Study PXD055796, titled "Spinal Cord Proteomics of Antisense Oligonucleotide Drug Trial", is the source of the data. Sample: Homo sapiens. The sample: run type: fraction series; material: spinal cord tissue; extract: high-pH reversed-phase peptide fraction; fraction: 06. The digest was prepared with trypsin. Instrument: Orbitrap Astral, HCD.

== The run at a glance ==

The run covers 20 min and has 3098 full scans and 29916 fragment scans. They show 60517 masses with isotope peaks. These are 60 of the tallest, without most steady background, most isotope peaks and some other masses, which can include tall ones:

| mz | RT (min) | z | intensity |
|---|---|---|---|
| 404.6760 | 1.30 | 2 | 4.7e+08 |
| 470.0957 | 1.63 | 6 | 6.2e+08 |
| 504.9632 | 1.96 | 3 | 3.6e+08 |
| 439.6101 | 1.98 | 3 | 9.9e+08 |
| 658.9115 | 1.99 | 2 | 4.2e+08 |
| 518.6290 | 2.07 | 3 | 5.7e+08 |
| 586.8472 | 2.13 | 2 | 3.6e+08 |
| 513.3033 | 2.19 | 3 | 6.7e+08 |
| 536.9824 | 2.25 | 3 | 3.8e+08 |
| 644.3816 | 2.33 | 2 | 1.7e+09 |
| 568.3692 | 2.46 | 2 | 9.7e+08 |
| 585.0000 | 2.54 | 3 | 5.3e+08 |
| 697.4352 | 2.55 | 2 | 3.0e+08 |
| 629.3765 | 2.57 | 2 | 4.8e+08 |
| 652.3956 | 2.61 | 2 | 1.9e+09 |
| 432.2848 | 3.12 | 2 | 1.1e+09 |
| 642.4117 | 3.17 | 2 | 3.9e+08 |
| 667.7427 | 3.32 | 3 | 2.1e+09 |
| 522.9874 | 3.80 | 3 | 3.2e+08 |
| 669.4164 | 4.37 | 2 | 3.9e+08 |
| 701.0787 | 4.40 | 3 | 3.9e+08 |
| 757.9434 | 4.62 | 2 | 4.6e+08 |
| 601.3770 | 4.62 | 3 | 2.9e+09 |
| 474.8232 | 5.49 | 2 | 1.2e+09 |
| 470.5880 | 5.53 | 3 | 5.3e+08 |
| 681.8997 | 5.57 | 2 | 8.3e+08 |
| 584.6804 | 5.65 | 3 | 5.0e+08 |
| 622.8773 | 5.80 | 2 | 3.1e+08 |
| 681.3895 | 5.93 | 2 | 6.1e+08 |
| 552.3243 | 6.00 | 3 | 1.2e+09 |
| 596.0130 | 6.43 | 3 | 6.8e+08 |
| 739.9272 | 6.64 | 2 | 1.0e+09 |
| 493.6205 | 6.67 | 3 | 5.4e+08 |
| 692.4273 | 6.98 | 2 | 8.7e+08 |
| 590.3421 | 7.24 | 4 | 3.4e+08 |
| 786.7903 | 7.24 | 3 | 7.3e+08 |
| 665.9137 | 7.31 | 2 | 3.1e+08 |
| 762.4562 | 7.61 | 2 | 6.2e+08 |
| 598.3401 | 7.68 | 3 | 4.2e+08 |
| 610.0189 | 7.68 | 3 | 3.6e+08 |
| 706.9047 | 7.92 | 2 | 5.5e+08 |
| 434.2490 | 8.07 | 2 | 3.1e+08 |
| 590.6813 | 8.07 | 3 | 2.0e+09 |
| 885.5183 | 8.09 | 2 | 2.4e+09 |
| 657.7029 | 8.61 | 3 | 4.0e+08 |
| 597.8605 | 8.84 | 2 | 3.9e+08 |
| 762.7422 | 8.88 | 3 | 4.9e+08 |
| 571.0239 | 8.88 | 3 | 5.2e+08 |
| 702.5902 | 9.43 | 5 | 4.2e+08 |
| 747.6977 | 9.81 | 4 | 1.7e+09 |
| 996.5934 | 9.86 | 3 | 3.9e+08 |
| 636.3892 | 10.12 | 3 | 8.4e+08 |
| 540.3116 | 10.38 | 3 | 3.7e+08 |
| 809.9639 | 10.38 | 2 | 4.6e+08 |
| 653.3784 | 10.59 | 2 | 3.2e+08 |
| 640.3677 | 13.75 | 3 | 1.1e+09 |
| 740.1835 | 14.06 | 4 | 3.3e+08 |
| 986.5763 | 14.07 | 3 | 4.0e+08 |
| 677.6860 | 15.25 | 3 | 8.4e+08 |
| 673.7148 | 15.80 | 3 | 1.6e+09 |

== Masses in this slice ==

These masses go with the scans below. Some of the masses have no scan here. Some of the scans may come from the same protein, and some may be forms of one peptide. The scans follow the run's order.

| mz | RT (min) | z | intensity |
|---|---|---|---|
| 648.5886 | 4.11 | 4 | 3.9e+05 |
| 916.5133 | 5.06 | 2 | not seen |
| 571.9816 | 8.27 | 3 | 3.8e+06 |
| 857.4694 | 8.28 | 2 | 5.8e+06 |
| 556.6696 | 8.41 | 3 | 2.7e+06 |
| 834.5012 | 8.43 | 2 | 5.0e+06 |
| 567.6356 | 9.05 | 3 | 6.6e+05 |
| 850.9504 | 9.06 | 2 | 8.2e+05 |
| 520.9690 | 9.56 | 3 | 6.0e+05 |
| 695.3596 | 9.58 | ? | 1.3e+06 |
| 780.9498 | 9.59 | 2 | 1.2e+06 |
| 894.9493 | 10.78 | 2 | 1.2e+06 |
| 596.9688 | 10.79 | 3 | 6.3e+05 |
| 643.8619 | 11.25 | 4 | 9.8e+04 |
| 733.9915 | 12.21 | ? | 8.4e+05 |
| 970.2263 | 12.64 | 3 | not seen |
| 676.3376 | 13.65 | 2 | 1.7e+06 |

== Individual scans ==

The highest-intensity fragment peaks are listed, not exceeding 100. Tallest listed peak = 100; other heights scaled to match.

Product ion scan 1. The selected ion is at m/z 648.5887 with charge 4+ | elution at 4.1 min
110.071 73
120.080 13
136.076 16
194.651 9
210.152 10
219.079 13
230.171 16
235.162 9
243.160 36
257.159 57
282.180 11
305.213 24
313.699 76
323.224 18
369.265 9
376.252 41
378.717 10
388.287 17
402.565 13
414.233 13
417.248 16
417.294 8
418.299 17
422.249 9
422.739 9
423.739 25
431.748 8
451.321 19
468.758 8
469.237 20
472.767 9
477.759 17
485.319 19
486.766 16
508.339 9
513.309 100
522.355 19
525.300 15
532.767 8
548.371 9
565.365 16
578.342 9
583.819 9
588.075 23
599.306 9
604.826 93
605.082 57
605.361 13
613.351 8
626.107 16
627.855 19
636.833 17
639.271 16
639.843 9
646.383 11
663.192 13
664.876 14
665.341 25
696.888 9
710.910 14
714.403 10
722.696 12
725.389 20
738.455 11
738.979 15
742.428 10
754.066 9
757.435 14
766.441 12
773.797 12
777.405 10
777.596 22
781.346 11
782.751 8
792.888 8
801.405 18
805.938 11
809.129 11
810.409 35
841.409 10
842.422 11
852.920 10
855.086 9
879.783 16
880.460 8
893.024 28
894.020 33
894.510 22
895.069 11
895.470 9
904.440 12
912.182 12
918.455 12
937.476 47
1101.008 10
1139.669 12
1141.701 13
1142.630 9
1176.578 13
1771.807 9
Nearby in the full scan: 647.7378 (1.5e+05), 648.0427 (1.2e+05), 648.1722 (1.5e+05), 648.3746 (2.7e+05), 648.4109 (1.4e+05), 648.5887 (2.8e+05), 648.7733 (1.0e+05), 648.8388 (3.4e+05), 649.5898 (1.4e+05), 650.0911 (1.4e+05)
Ions assigned:
y1 451.321
y2 565.365
y3 725.389
y5 937.476
y5++ 469.237
y11++ 810.409
b1 376.252
b2 513.309
b2++ 257.159
b3++ 313.699
b4 757.435
b5++ 422.739
b6++ 486.766
b11++ 777.405
y11-H2O++ 801.405
b6-H2O++ 477.759
a2 485.319
int(PLA) 282.180
Imm-H 110.071
Imm-Y 136.076
cleaved tag 305.213
Peptide call: (tmtpro)-AHLMSQPLAYHTPDC(cam)NK(tmtpro)
Probability: 99%
Source protein: Betaine--homocysteine S-methyltransferase 1 (BHMT, Q93088)

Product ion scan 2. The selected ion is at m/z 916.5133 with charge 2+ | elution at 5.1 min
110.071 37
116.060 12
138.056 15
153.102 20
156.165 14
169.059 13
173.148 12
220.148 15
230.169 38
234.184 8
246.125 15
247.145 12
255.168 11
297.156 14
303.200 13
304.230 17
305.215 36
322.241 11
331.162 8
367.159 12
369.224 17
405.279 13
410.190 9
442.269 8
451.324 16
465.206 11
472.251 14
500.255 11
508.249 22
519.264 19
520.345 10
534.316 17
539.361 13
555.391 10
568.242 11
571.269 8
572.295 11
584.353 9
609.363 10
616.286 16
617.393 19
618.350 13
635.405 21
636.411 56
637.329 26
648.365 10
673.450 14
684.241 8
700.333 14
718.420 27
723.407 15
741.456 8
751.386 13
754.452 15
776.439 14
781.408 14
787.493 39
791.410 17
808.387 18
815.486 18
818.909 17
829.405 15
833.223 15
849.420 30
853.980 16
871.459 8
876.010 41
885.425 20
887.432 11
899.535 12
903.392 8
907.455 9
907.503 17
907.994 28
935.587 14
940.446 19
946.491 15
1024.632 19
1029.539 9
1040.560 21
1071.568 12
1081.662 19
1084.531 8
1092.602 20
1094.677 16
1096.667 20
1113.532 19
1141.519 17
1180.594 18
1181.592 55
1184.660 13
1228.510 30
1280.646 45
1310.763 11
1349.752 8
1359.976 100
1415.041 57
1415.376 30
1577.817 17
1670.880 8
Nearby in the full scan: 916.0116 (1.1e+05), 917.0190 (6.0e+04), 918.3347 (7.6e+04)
Ions assigned:
y1 451.324
y6 1024.632
y7 1184.660
b2 534.316
b3 648.365
b4 808.387
b7 1181.592
b8 1280.646
b5-H2O 887.432
a1 405.279
precursor-H2O++ 907.503
precursor-NH3++ 907.994
cleaved tag 305.215
Peptide call: (tmtpro)-QTNC(cam)PLYVTK(tmtpro)
Probability: 55%
Source protein: Dihydropyrimidinase-related protein 3 (DPYSL3, Q14195), if the peptide is right

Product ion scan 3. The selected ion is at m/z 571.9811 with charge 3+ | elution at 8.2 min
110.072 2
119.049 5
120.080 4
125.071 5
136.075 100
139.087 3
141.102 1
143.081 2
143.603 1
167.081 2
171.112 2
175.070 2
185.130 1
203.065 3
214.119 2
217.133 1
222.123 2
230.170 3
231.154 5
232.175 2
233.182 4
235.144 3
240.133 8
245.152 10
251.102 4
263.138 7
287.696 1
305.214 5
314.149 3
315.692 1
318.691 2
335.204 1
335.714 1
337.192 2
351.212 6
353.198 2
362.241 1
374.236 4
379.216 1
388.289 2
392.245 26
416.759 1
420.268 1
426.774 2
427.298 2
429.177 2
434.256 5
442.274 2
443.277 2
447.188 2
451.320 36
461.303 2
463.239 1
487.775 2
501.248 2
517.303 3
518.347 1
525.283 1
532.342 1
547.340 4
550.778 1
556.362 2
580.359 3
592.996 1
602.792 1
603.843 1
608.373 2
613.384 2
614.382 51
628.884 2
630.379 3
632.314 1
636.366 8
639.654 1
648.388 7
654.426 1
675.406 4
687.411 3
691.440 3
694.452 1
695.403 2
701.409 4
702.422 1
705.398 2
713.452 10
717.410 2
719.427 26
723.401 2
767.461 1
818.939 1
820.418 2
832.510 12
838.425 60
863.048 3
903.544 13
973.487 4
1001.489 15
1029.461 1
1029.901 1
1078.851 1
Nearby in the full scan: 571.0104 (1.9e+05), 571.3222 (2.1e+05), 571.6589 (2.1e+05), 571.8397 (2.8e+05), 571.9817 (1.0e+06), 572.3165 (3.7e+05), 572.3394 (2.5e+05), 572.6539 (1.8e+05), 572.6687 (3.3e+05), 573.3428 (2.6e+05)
Ions assigned:
y1 451.320
y2 614.382
y3 713.452
b1 392.245
b3 636.366
b4 723.401
b5 838.425
b6 1001.489
b5-H2O 820.418
a2 461.303
a3 608.373
a4 695.403
a6 973.487
int(SD-CO) 175.070
int(SD) 203.065
int(YV-CO) 235.144
int(YV) 263.138
int(PFSD) 447.188
Imm-F 120.080
Imm-Y 136.075
cleaved tag 305.214
Peptide call: (tmtpro)-SPFSDYVYK(tmtpro)
Probability: 99%
Source protein: Dihydropyrimidinase-related protein 3 (DPYSL3, Q14195)

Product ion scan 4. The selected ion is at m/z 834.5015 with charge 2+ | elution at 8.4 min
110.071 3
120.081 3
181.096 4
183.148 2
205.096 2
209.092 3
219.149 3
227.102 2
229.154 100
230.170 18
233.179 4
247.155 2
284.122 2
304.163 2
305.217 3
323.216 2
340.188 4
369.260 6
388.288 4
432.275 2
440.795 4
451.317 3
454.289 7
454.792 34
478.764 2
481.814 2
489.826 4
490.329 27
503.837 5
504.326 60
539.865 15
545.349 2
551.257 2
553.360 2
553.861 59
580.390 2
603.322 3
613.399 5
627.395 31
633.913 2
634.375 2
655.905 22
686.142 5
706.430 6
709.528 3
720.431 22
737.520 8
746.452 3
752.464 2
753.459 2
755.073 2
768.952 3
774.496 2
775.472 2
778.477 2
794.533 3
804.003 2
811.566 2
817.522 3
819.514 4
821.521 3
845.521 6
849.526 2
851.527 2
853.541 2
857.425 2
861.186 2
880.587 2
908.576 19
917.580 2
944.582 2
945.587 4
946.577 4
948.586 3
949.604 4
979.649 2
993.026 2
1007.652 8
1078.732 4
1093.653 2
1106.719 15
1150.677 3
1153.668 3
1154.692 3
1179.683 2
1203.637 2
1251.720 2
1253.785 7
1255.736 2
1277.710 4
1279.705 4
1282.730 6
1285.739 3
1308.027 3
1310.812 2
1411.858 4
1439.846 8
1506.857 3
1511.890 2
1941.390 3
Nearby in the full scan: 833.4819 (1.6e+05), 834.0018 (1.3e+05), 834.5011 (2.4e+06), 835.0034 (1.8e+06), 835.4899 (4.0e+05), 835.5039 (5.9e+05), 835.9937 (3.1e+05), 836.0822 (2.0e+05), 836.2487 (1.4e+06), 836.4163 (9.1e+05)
Ions assigned:
y2 229.154
b1 737.520
b2 794.533
b3 908.576
b4 1007.652
b5 1106.719
b5++ 553.861
b6 1253.785
b6++ 627.395
b7 1310.812
b7++ 655.905
b8 1439.846
b8++ 720.431
b9++ 768.952
y3-H2O 340.188
y8-NH3 857.425
b5-NH3++ 545.349
a1 709.528
a3 880.587
a4 979.649
a8 1411.858
int(FG) 205.096
int(EP-H2O) 209.092
int(EP) 227.102
int(GEP) 284.122
int(VFG) 304.163
Imm-F 120.081
Peptide call: (tmtpro)-K(tmtpro)GNVVFGEPI
Probability: 99%
Source protein: Dihydropyrimidinase-related protein 3 (DPYSL3, Q14195)

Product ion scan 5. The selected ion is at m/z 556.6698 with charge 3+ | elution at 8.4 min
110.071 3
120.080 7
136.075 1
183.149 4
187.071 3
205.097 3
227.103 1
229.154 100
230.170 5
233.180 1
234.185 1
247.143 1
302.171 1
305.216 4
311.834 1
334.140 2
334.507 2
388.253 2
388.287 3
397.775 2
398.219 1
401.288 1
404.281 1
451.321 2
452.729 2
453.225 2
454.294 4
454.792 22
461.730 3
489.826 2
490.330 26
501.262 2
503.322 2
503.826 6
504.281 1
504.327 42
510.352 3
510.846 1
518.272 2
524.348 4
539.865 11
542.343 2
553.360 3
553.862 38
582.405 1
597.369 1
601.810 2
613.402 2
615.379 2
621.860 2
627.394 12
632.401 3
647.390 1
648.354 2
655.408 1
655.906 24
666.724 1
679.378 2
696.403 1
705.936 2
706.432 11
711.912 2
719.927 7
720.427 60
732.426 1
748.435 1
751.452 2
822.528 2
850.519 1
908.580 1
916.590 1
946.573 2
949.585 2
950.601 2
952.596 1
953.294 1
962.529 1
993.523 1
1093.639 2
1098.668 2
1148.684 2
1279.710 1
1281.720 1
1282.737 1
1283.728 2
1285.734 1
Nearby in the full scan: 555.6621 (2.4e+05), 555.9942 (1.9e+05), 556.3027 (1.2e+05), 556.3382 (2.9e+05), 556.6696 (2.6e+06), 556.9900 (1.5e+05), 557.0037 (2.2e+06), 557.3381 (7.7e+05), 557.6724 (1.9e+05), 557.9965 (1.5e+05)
The same neutral mass as scan 4, at another charge and at about the same time. The peaks in common include scan 4's b3, b5++, b6++, b7++, b8++ and y2.
Ions assigned:
y2 229.154
b2++ 397.775
b3 908.580
b3++ 454.792
b4++ 504.327
b5++ 553.862
b6++ 627.394
b7++ 655.906
b8++ 720.427
b7-NH3++ 647.390
b8-NH3++ 711.912
int(GE) 187.071
int(FG) 205.097
int(EP) 227.103
int(VF) 247.143
int(FGE) 334.140
Imm-F 120.080
cleaved tag 305.216
Peptide call: (tmtpro)-K(tmtpro)GNVVFGEPI
Probability: 99%
Source protein: Dihydropyrimidinase-related protein 3 (DPYSL3, Q14195)

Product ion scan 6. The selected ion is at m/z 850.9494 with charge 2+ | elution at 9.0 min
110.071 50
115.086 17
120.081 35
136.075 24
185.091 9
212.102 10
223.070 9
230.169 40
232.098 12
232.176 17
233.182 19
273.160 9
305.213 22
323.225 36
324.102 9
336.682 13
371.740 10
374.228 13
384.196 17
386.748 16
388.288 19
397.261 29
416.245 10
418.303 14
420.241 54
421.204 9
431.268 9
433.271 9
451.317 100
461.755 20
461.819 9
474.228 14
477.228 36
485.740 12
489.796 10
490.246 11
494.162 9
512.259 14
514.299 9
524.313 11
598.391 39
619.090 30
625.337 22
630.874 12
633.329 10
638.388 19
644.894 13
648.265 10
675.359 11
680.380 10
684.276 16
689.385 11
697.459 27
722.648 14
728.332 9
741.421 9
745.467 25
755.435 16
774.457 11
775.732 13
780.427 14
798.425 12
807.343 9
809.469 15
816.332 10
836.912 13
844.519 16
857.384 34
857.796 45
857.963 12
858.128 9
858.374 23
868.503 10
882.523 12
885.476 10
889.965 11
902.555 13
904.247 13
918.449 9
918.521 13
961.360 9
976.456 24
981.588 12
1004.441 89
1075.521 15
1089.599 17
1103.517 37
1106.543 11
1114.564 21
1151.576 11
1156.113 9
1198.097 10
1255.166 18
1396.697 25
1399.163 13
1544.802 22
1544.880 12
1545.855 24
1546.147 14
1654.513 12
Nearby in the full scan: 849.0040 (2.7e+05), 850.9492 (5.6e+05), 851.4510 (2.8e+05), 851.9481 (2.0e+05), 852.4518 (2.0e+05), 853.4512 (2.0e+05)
Ions assigned:
y1 451.317
y2 598.391
y3 697.459
y4 844.519
b1 420.241
b4 857.384
b5 1004.441
b6 1103.517
a5 976.456
a6 1075.521
Imm-F 120.081
Imm-Y 136.075
cleaved tag 305.213
Peptide call: (tmtpro)-DYC(cam)NFVFK(tmtpro)
Probability: 98%
Source protein: Phospholipase D1 (PLD1, Q13393)

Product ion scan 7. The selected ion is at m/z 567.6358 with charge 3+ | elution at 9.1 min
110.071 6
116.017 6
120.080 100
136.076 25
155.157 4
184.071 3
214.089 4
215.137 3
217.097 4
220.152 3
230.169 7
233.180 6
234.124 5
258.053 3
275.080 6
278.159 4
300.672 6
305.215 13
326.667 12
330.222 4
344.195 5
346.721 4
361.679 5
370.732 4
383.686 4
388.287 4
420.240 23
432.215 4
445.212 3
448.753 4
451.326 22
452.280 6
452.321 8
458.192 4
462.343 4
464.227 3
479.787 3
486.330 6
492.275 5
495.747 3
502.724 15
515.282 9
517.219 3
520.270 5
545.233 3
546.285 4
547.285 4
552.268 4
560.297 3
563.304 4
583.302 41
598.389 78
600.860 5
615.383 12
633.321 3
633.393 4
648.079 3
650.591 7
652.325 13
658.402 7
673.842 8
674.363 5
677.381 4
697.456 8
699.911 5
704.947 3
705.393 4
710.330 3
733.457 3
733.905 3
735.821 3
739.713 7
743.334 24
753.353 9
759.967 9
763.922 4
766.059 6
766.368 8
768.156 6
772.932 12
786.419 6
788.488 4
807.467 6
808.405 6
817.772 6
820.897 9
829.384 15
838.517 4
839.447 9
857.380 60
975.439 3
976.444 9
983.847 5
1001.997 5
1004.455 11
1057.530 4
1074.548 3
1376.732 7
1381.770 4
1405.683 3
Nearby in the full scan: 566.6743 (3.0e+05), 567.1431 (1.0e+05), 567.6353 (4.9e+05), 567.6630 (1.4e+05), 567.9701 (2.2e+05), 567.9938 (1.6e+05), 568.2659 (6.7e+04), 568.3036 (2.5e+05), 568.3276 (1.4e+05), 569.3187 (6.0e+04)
Same neutral mass as scan 6, in a different charge state and at about the same time. The peaks in common include scan 6's b1, b4, b5, y1, y2 and y3.
Ions assigned:
y1 451.326
y2 598.389
y3 697.456
y5++ 479.787
b1 420.240
b2 583.302
b3 743.334
b4 857.380
b5 1004.455
a4 829.384
int(C(cam)N) 275.080
Imm-F 120.080
Imm-Y 136.076
cleaved tag 305.215
Peptide call: (tmtpro)-DYC(cam)NFVFK(tmtpro)
Probability: 99%
Source protein: Phospholipase D1 (PLD1, Q13393)

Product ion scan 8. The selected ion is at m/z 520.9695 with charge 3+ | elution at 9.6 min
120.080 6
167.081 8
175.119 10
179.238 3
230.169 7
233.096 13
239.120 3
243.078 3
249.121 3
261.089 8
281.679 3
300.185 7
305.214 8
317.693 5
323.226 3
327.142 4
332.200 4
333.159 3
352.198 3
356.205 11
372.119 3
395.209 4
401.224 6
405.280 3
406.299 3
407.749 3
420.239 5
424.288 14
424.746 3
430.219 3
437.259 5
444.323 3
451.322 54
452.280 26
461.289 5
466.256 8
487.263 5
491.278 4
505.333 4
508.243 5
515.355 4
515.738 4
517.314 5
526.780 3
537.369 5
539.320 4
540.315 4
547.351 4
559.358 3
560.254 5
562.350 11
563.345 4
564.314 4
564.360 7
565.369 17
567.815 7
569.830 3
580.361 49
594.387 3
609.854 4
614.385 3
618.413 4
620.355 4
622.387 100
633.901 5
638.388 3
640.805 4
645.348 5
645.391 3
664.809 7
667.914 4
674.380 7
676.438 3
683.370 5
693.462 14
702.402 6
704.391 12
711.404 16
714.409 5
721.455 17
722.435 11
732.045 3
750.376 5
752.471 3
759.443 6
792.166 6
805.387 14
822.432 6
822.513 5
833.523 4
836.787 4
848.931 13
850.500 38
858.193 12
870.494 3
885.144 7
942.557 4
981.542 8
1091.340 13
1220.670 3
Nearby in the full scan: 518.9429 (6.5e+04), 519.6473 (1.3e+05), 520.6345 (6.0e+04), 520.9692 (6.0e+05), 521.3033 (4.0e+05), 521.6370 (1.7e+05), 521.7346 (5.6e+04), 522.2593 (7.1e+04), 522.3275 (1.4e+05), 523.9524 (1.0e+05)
Ions assigned:
y1 451.322
y2 580.361
y3 711.404
y3++ 356.205
b1 452.280
b2 565.369
b3 622.387
b4 721.455
b5 850.500
b6 981.542
y2-H2O 562.350
y2-H2O++ 281.679
y4-H2O 822.432
b2-H2O 547.351
a1 424.288
a2 537.369
a3 594.387
a4 693.462
int(EM-CO) 233.096
int(EM-H2O) 243.078
int(EM) 261.089
Imm-F 120.080
cleaved tag 305.214
Peptide call: (tmtpro)-FLGVEMEK(tmtpro)
Probability: 99%
Source protein: Ras GTPase-activating-like protein IQGAP2 (IQGAP2, Q13576)

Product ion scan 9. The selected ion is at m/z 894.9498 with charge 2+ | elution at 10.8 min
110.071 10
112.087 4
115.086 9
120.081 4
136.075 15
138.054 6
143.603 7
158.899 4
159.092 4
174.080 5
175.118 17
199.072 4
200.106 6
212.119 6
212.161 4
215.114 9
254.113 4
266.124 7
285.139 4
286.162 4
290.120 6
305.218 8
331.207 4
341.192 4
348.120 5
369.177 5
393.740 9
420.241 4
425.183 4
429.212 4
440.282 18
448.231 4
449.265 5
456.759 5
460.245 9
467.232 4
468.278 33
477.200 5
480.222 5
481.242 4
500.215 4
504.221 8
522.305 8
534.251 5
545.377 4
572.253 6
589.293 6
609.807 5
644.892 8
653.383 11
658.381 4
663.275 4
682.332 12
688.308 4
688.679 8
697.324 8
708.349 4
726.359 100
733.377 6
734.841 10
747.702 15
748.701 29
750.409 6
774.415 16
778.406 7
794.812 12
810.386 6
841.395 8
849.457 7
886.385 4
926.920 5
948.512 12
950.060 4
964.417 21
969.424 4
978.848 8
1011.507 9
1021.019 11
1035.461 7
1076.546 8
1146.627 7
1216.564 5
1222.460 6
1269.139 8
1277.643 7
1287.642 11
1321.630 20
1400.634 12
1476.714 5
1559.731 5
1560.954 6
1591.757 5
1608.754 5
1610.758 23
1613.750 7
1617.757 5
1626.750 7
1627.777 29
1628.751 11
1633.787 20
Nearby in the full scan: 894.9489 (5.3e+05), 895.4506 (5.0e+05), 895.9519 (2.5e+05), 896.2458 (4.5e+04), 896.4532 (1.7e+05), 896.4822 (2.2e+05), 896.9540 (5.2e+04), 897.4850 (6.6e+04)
Ions assigned:
y1 175.118
y3 331.207
y6 726.359
y7 841.395
y9 1011.507
y11 1321.630
b1 468.278
b3 778.406
b4 849.457
b5 948.512
y2-NH3 215.114
y6-H2O 708.349
b8-H2O 1277.643
a1 440.282
a3 750.409
int(DTM) 348.120
int(YFAV) 481.242
Imm-R-NH3 112.087
Imm-F 120.081
Imm-Y 136.075
Peptide call: (tmtpro)-YYFAVDTMYVGR
Probability: 99%
Source protein: Protein YIF1B (YIF1B, Q5BJH7)

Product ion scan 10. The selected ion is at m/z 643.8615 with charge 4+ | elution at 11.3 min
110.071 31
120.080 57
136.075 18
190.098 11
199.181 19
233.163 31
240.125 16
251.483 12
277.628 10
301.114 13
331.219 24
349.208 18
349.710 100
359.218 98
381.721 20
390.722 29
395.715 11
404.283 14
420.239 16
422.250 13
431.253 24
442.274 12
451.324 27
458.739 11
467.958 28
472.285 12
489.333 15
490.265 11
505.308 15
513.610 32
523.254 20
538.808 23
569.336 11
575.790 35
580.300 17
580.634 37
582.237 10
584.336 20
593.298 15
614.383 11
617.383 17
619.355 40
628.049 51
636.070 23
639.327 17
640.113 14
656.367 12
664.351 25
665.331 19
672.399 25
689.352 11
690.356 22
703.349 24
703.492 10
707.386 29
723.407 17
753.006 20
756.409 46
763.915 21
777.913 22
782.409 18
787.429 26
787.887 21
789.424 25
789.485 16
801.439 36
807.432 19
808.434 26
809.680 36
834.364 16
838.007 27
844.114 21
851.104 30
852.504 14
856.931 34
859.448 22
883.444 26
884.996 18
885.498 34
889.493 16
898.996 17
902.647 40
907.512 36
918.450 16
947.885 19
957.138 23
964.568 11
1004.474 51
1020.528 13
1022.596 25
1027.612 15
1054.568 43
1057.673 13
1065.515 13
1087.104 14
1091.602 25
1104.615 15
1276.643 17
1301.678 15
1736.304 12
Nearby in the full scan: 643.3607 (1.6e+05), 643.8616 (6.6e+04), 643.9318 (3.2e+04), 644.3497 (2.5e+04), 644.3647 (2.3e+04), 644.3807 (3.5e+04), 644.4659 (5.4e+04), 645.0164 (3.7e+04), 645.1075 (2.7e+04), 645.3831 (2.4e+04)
Ions assigned: none made
Peptide call: no peptide assigned

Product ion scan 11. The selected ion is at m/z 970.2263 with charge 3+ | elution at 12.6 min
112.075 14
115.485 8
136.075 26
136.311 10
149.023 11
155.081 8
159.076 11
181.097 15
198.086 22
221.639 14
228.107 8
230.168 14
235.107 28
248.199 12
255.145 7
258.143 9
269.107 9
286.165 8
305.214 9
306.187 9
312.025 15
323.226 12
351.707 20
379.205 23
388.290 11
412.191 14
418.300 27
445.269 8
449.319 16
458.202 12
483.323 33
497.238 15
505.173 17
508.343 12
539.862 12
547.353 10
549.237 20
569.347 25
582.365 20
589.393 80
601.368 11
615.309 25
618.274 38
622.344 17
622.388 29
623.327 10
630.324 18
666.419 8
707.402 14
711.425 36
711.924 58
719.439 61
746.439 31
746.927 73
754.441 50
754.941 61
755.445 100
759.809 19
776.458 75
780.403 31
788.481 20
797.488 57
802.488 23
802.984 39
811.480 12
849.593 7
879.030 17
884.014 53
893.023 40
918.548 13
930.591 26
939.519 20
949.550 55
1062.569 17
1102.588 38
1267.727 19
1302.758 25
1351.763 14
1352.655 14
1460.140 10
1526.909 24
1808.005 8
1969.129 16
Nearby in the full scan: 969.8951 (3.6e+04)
Ions assigned:
y2 508.343
y3 622.388
y4 719.439
y5 776.458
y6 939.519
b3++ 483.323
b4++ 539.862
b5++ 589.393
b7++ 711.425
b8++ 754.941
b9++ 811.480
b10++ 893.023
b11++ 949.550
b12 1969.129
y4-NH3++ 351.707
b8-NH3++ 746.439
b9-H2O++ 802.488
b9-NH3++ 802.984
b10-H2O++ 884.014
Imm-Y 136.075
cleaved tag 305.214
b7++ iso1 711.924
b8++ iso1 755.445
Peptide call: (tmtpro)-K(tmtpro)LDIVEDSIYIAYGPNGK(tmtpro) picked at isotope +1
Probability: 99%
Source protein: RNA-binding protein 12 (RBM12, Q9NTZ6)

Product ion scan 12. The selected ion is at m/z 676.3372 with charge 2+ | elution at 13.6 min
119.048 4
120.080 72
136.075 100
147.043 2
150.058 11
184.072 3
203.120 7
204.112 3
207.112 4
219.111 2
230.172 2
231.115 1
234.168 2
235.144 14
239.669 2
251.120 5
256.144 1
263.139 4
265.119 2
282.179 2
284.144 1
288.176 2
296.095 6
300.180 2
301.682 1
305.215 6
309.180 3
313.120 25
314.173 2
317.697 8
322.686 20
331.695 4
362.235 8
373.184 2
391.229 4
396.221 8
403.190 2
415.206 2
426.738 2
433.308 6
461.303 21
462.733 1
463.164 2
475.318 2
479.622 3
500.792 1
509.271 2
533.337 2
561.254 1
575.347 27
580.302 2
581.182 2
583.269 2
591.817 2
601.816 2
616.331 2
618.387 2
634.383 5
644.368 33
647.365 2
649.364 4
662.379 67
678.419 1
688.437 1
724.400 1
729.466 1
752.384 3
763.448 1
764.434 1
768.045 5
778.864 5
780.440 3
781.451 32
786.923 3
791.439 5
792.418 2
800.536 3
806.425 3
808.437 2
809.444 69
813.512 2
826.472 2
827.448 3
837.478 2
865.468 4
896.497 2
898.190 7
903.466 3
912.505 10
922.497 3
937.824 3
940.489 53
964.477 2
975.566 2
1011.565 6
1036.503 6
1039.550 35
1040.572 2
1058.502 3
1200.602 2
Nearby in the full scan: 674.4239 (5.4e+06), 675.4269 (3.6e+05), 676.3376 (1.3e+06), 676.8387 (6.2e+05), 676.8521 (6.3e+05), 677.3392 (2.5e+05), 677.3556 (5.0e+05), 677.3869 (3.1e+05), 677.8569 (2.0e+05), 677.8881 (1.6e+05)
Ions assigned:
y1 150.058
y2 313.120
b1 362.235
b2 461.303
b3 575.347
b4 662.379
b5 809.444
b6 940.489
b7 1039.550
b4-H2O 644.368
b5-H2O 791.439
b5-NH3 792.418
a2 433.308
a4 634.383
a5 781.451
a7 1011.565
int(MV-CO) 203.120
int(MV) 231.115
int(VY-CO) 235.144
int(VY) 263.139
Imm-F 120.080
Imm-Y 136.075
cleaved tag 305.215
Peptide call: (tmtpro)-GVNSFMVYM
Probability: 99%
Source protein: Dihydropyrimidinase-related protein 3 (DPYSL3, Q14195)

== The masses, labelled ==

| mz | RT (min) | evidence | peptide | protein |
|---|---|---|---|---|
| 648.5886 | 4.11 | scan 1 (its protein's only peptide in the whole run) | (tmtpro)-AHLMSQPLAYHTPDC(cam)NK(tmtpro) | BHMT (rests on one peptide) |
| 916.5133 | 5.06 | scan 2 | (tmtpro)-QTNC(cam)PLYVTK(tmtpro) (uncertain) | DPYSL3, if the peptide is right |
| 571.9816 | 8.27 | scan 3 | (tmtpro)-SPFSDYVYK(tmtpro) | DPYSL3 |
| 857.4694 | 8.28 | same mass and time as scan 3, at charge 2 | (tmtpro)-SPFSDYVYK(tmtpro) | DPYSL3 |
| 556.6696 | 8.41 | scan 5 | (tmtpro)-K(tmtpro)GNVVFGEPI | DPYSL3 |
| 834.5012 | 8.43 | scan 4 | (tmtpro)-K(tmtpro)GNVVFGEPI | DPYSL3 |
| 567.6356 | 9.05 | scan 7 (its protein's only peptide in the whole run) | (tmtpro)-DYC(cam)NFVFK(tmtpro) | PLD1 (rests on one peptide) |
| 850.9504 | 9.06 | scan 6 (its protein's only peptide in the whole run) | (tmtpro)-DYC(cam)NFVFK(tmtpro) | PLD1 (rests on one peptide) |
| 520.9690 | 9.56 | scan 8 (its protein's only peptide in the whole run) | (tmtpro)-FLGVEMEK(tmtpro) | IQGAP2 (rests on one peptide) |
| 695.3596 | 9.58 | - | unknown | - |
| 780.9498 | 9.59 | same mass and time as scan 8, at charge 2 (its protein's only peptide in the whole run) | (tmtpro)-FLGVEMEK(tmtpro) | IQGAP2 (rests on one peptide) |
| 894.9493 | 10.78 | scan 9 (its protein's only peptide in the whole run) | (tmtpro)-YYFAVDTMYVGR | YIF1B (rests on one peptide) |
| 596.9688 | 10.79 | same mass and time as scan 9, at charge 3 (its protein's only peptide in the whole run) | (tmtpro)-YYFAVDTMYVGR | YIF1B (rests on one peptide) |
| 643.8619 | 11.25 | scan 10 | unknown | - |
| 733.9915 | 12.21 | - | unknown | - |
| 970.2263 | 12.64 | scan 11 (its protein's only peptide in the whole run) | (tmtpro)-K(tmtpro)LDIVEDSIYIAYGPNGK(tmtpro) picked at isotope +1 | RBM12 (rests on one peptide) |
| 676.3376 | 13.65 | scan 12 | (tmtpro)-GVNSFMVYM | DPYSL3 |

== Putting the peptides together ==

- Scans 3, 4, 5 and 12: 3 peptides of Dihydropyrimidinase-related protein 3 (DPYSL3, Q14195). These scans cover residues 160-168, 270-279 and 472-480 of its 570 residues. Scan 2 may belong here too.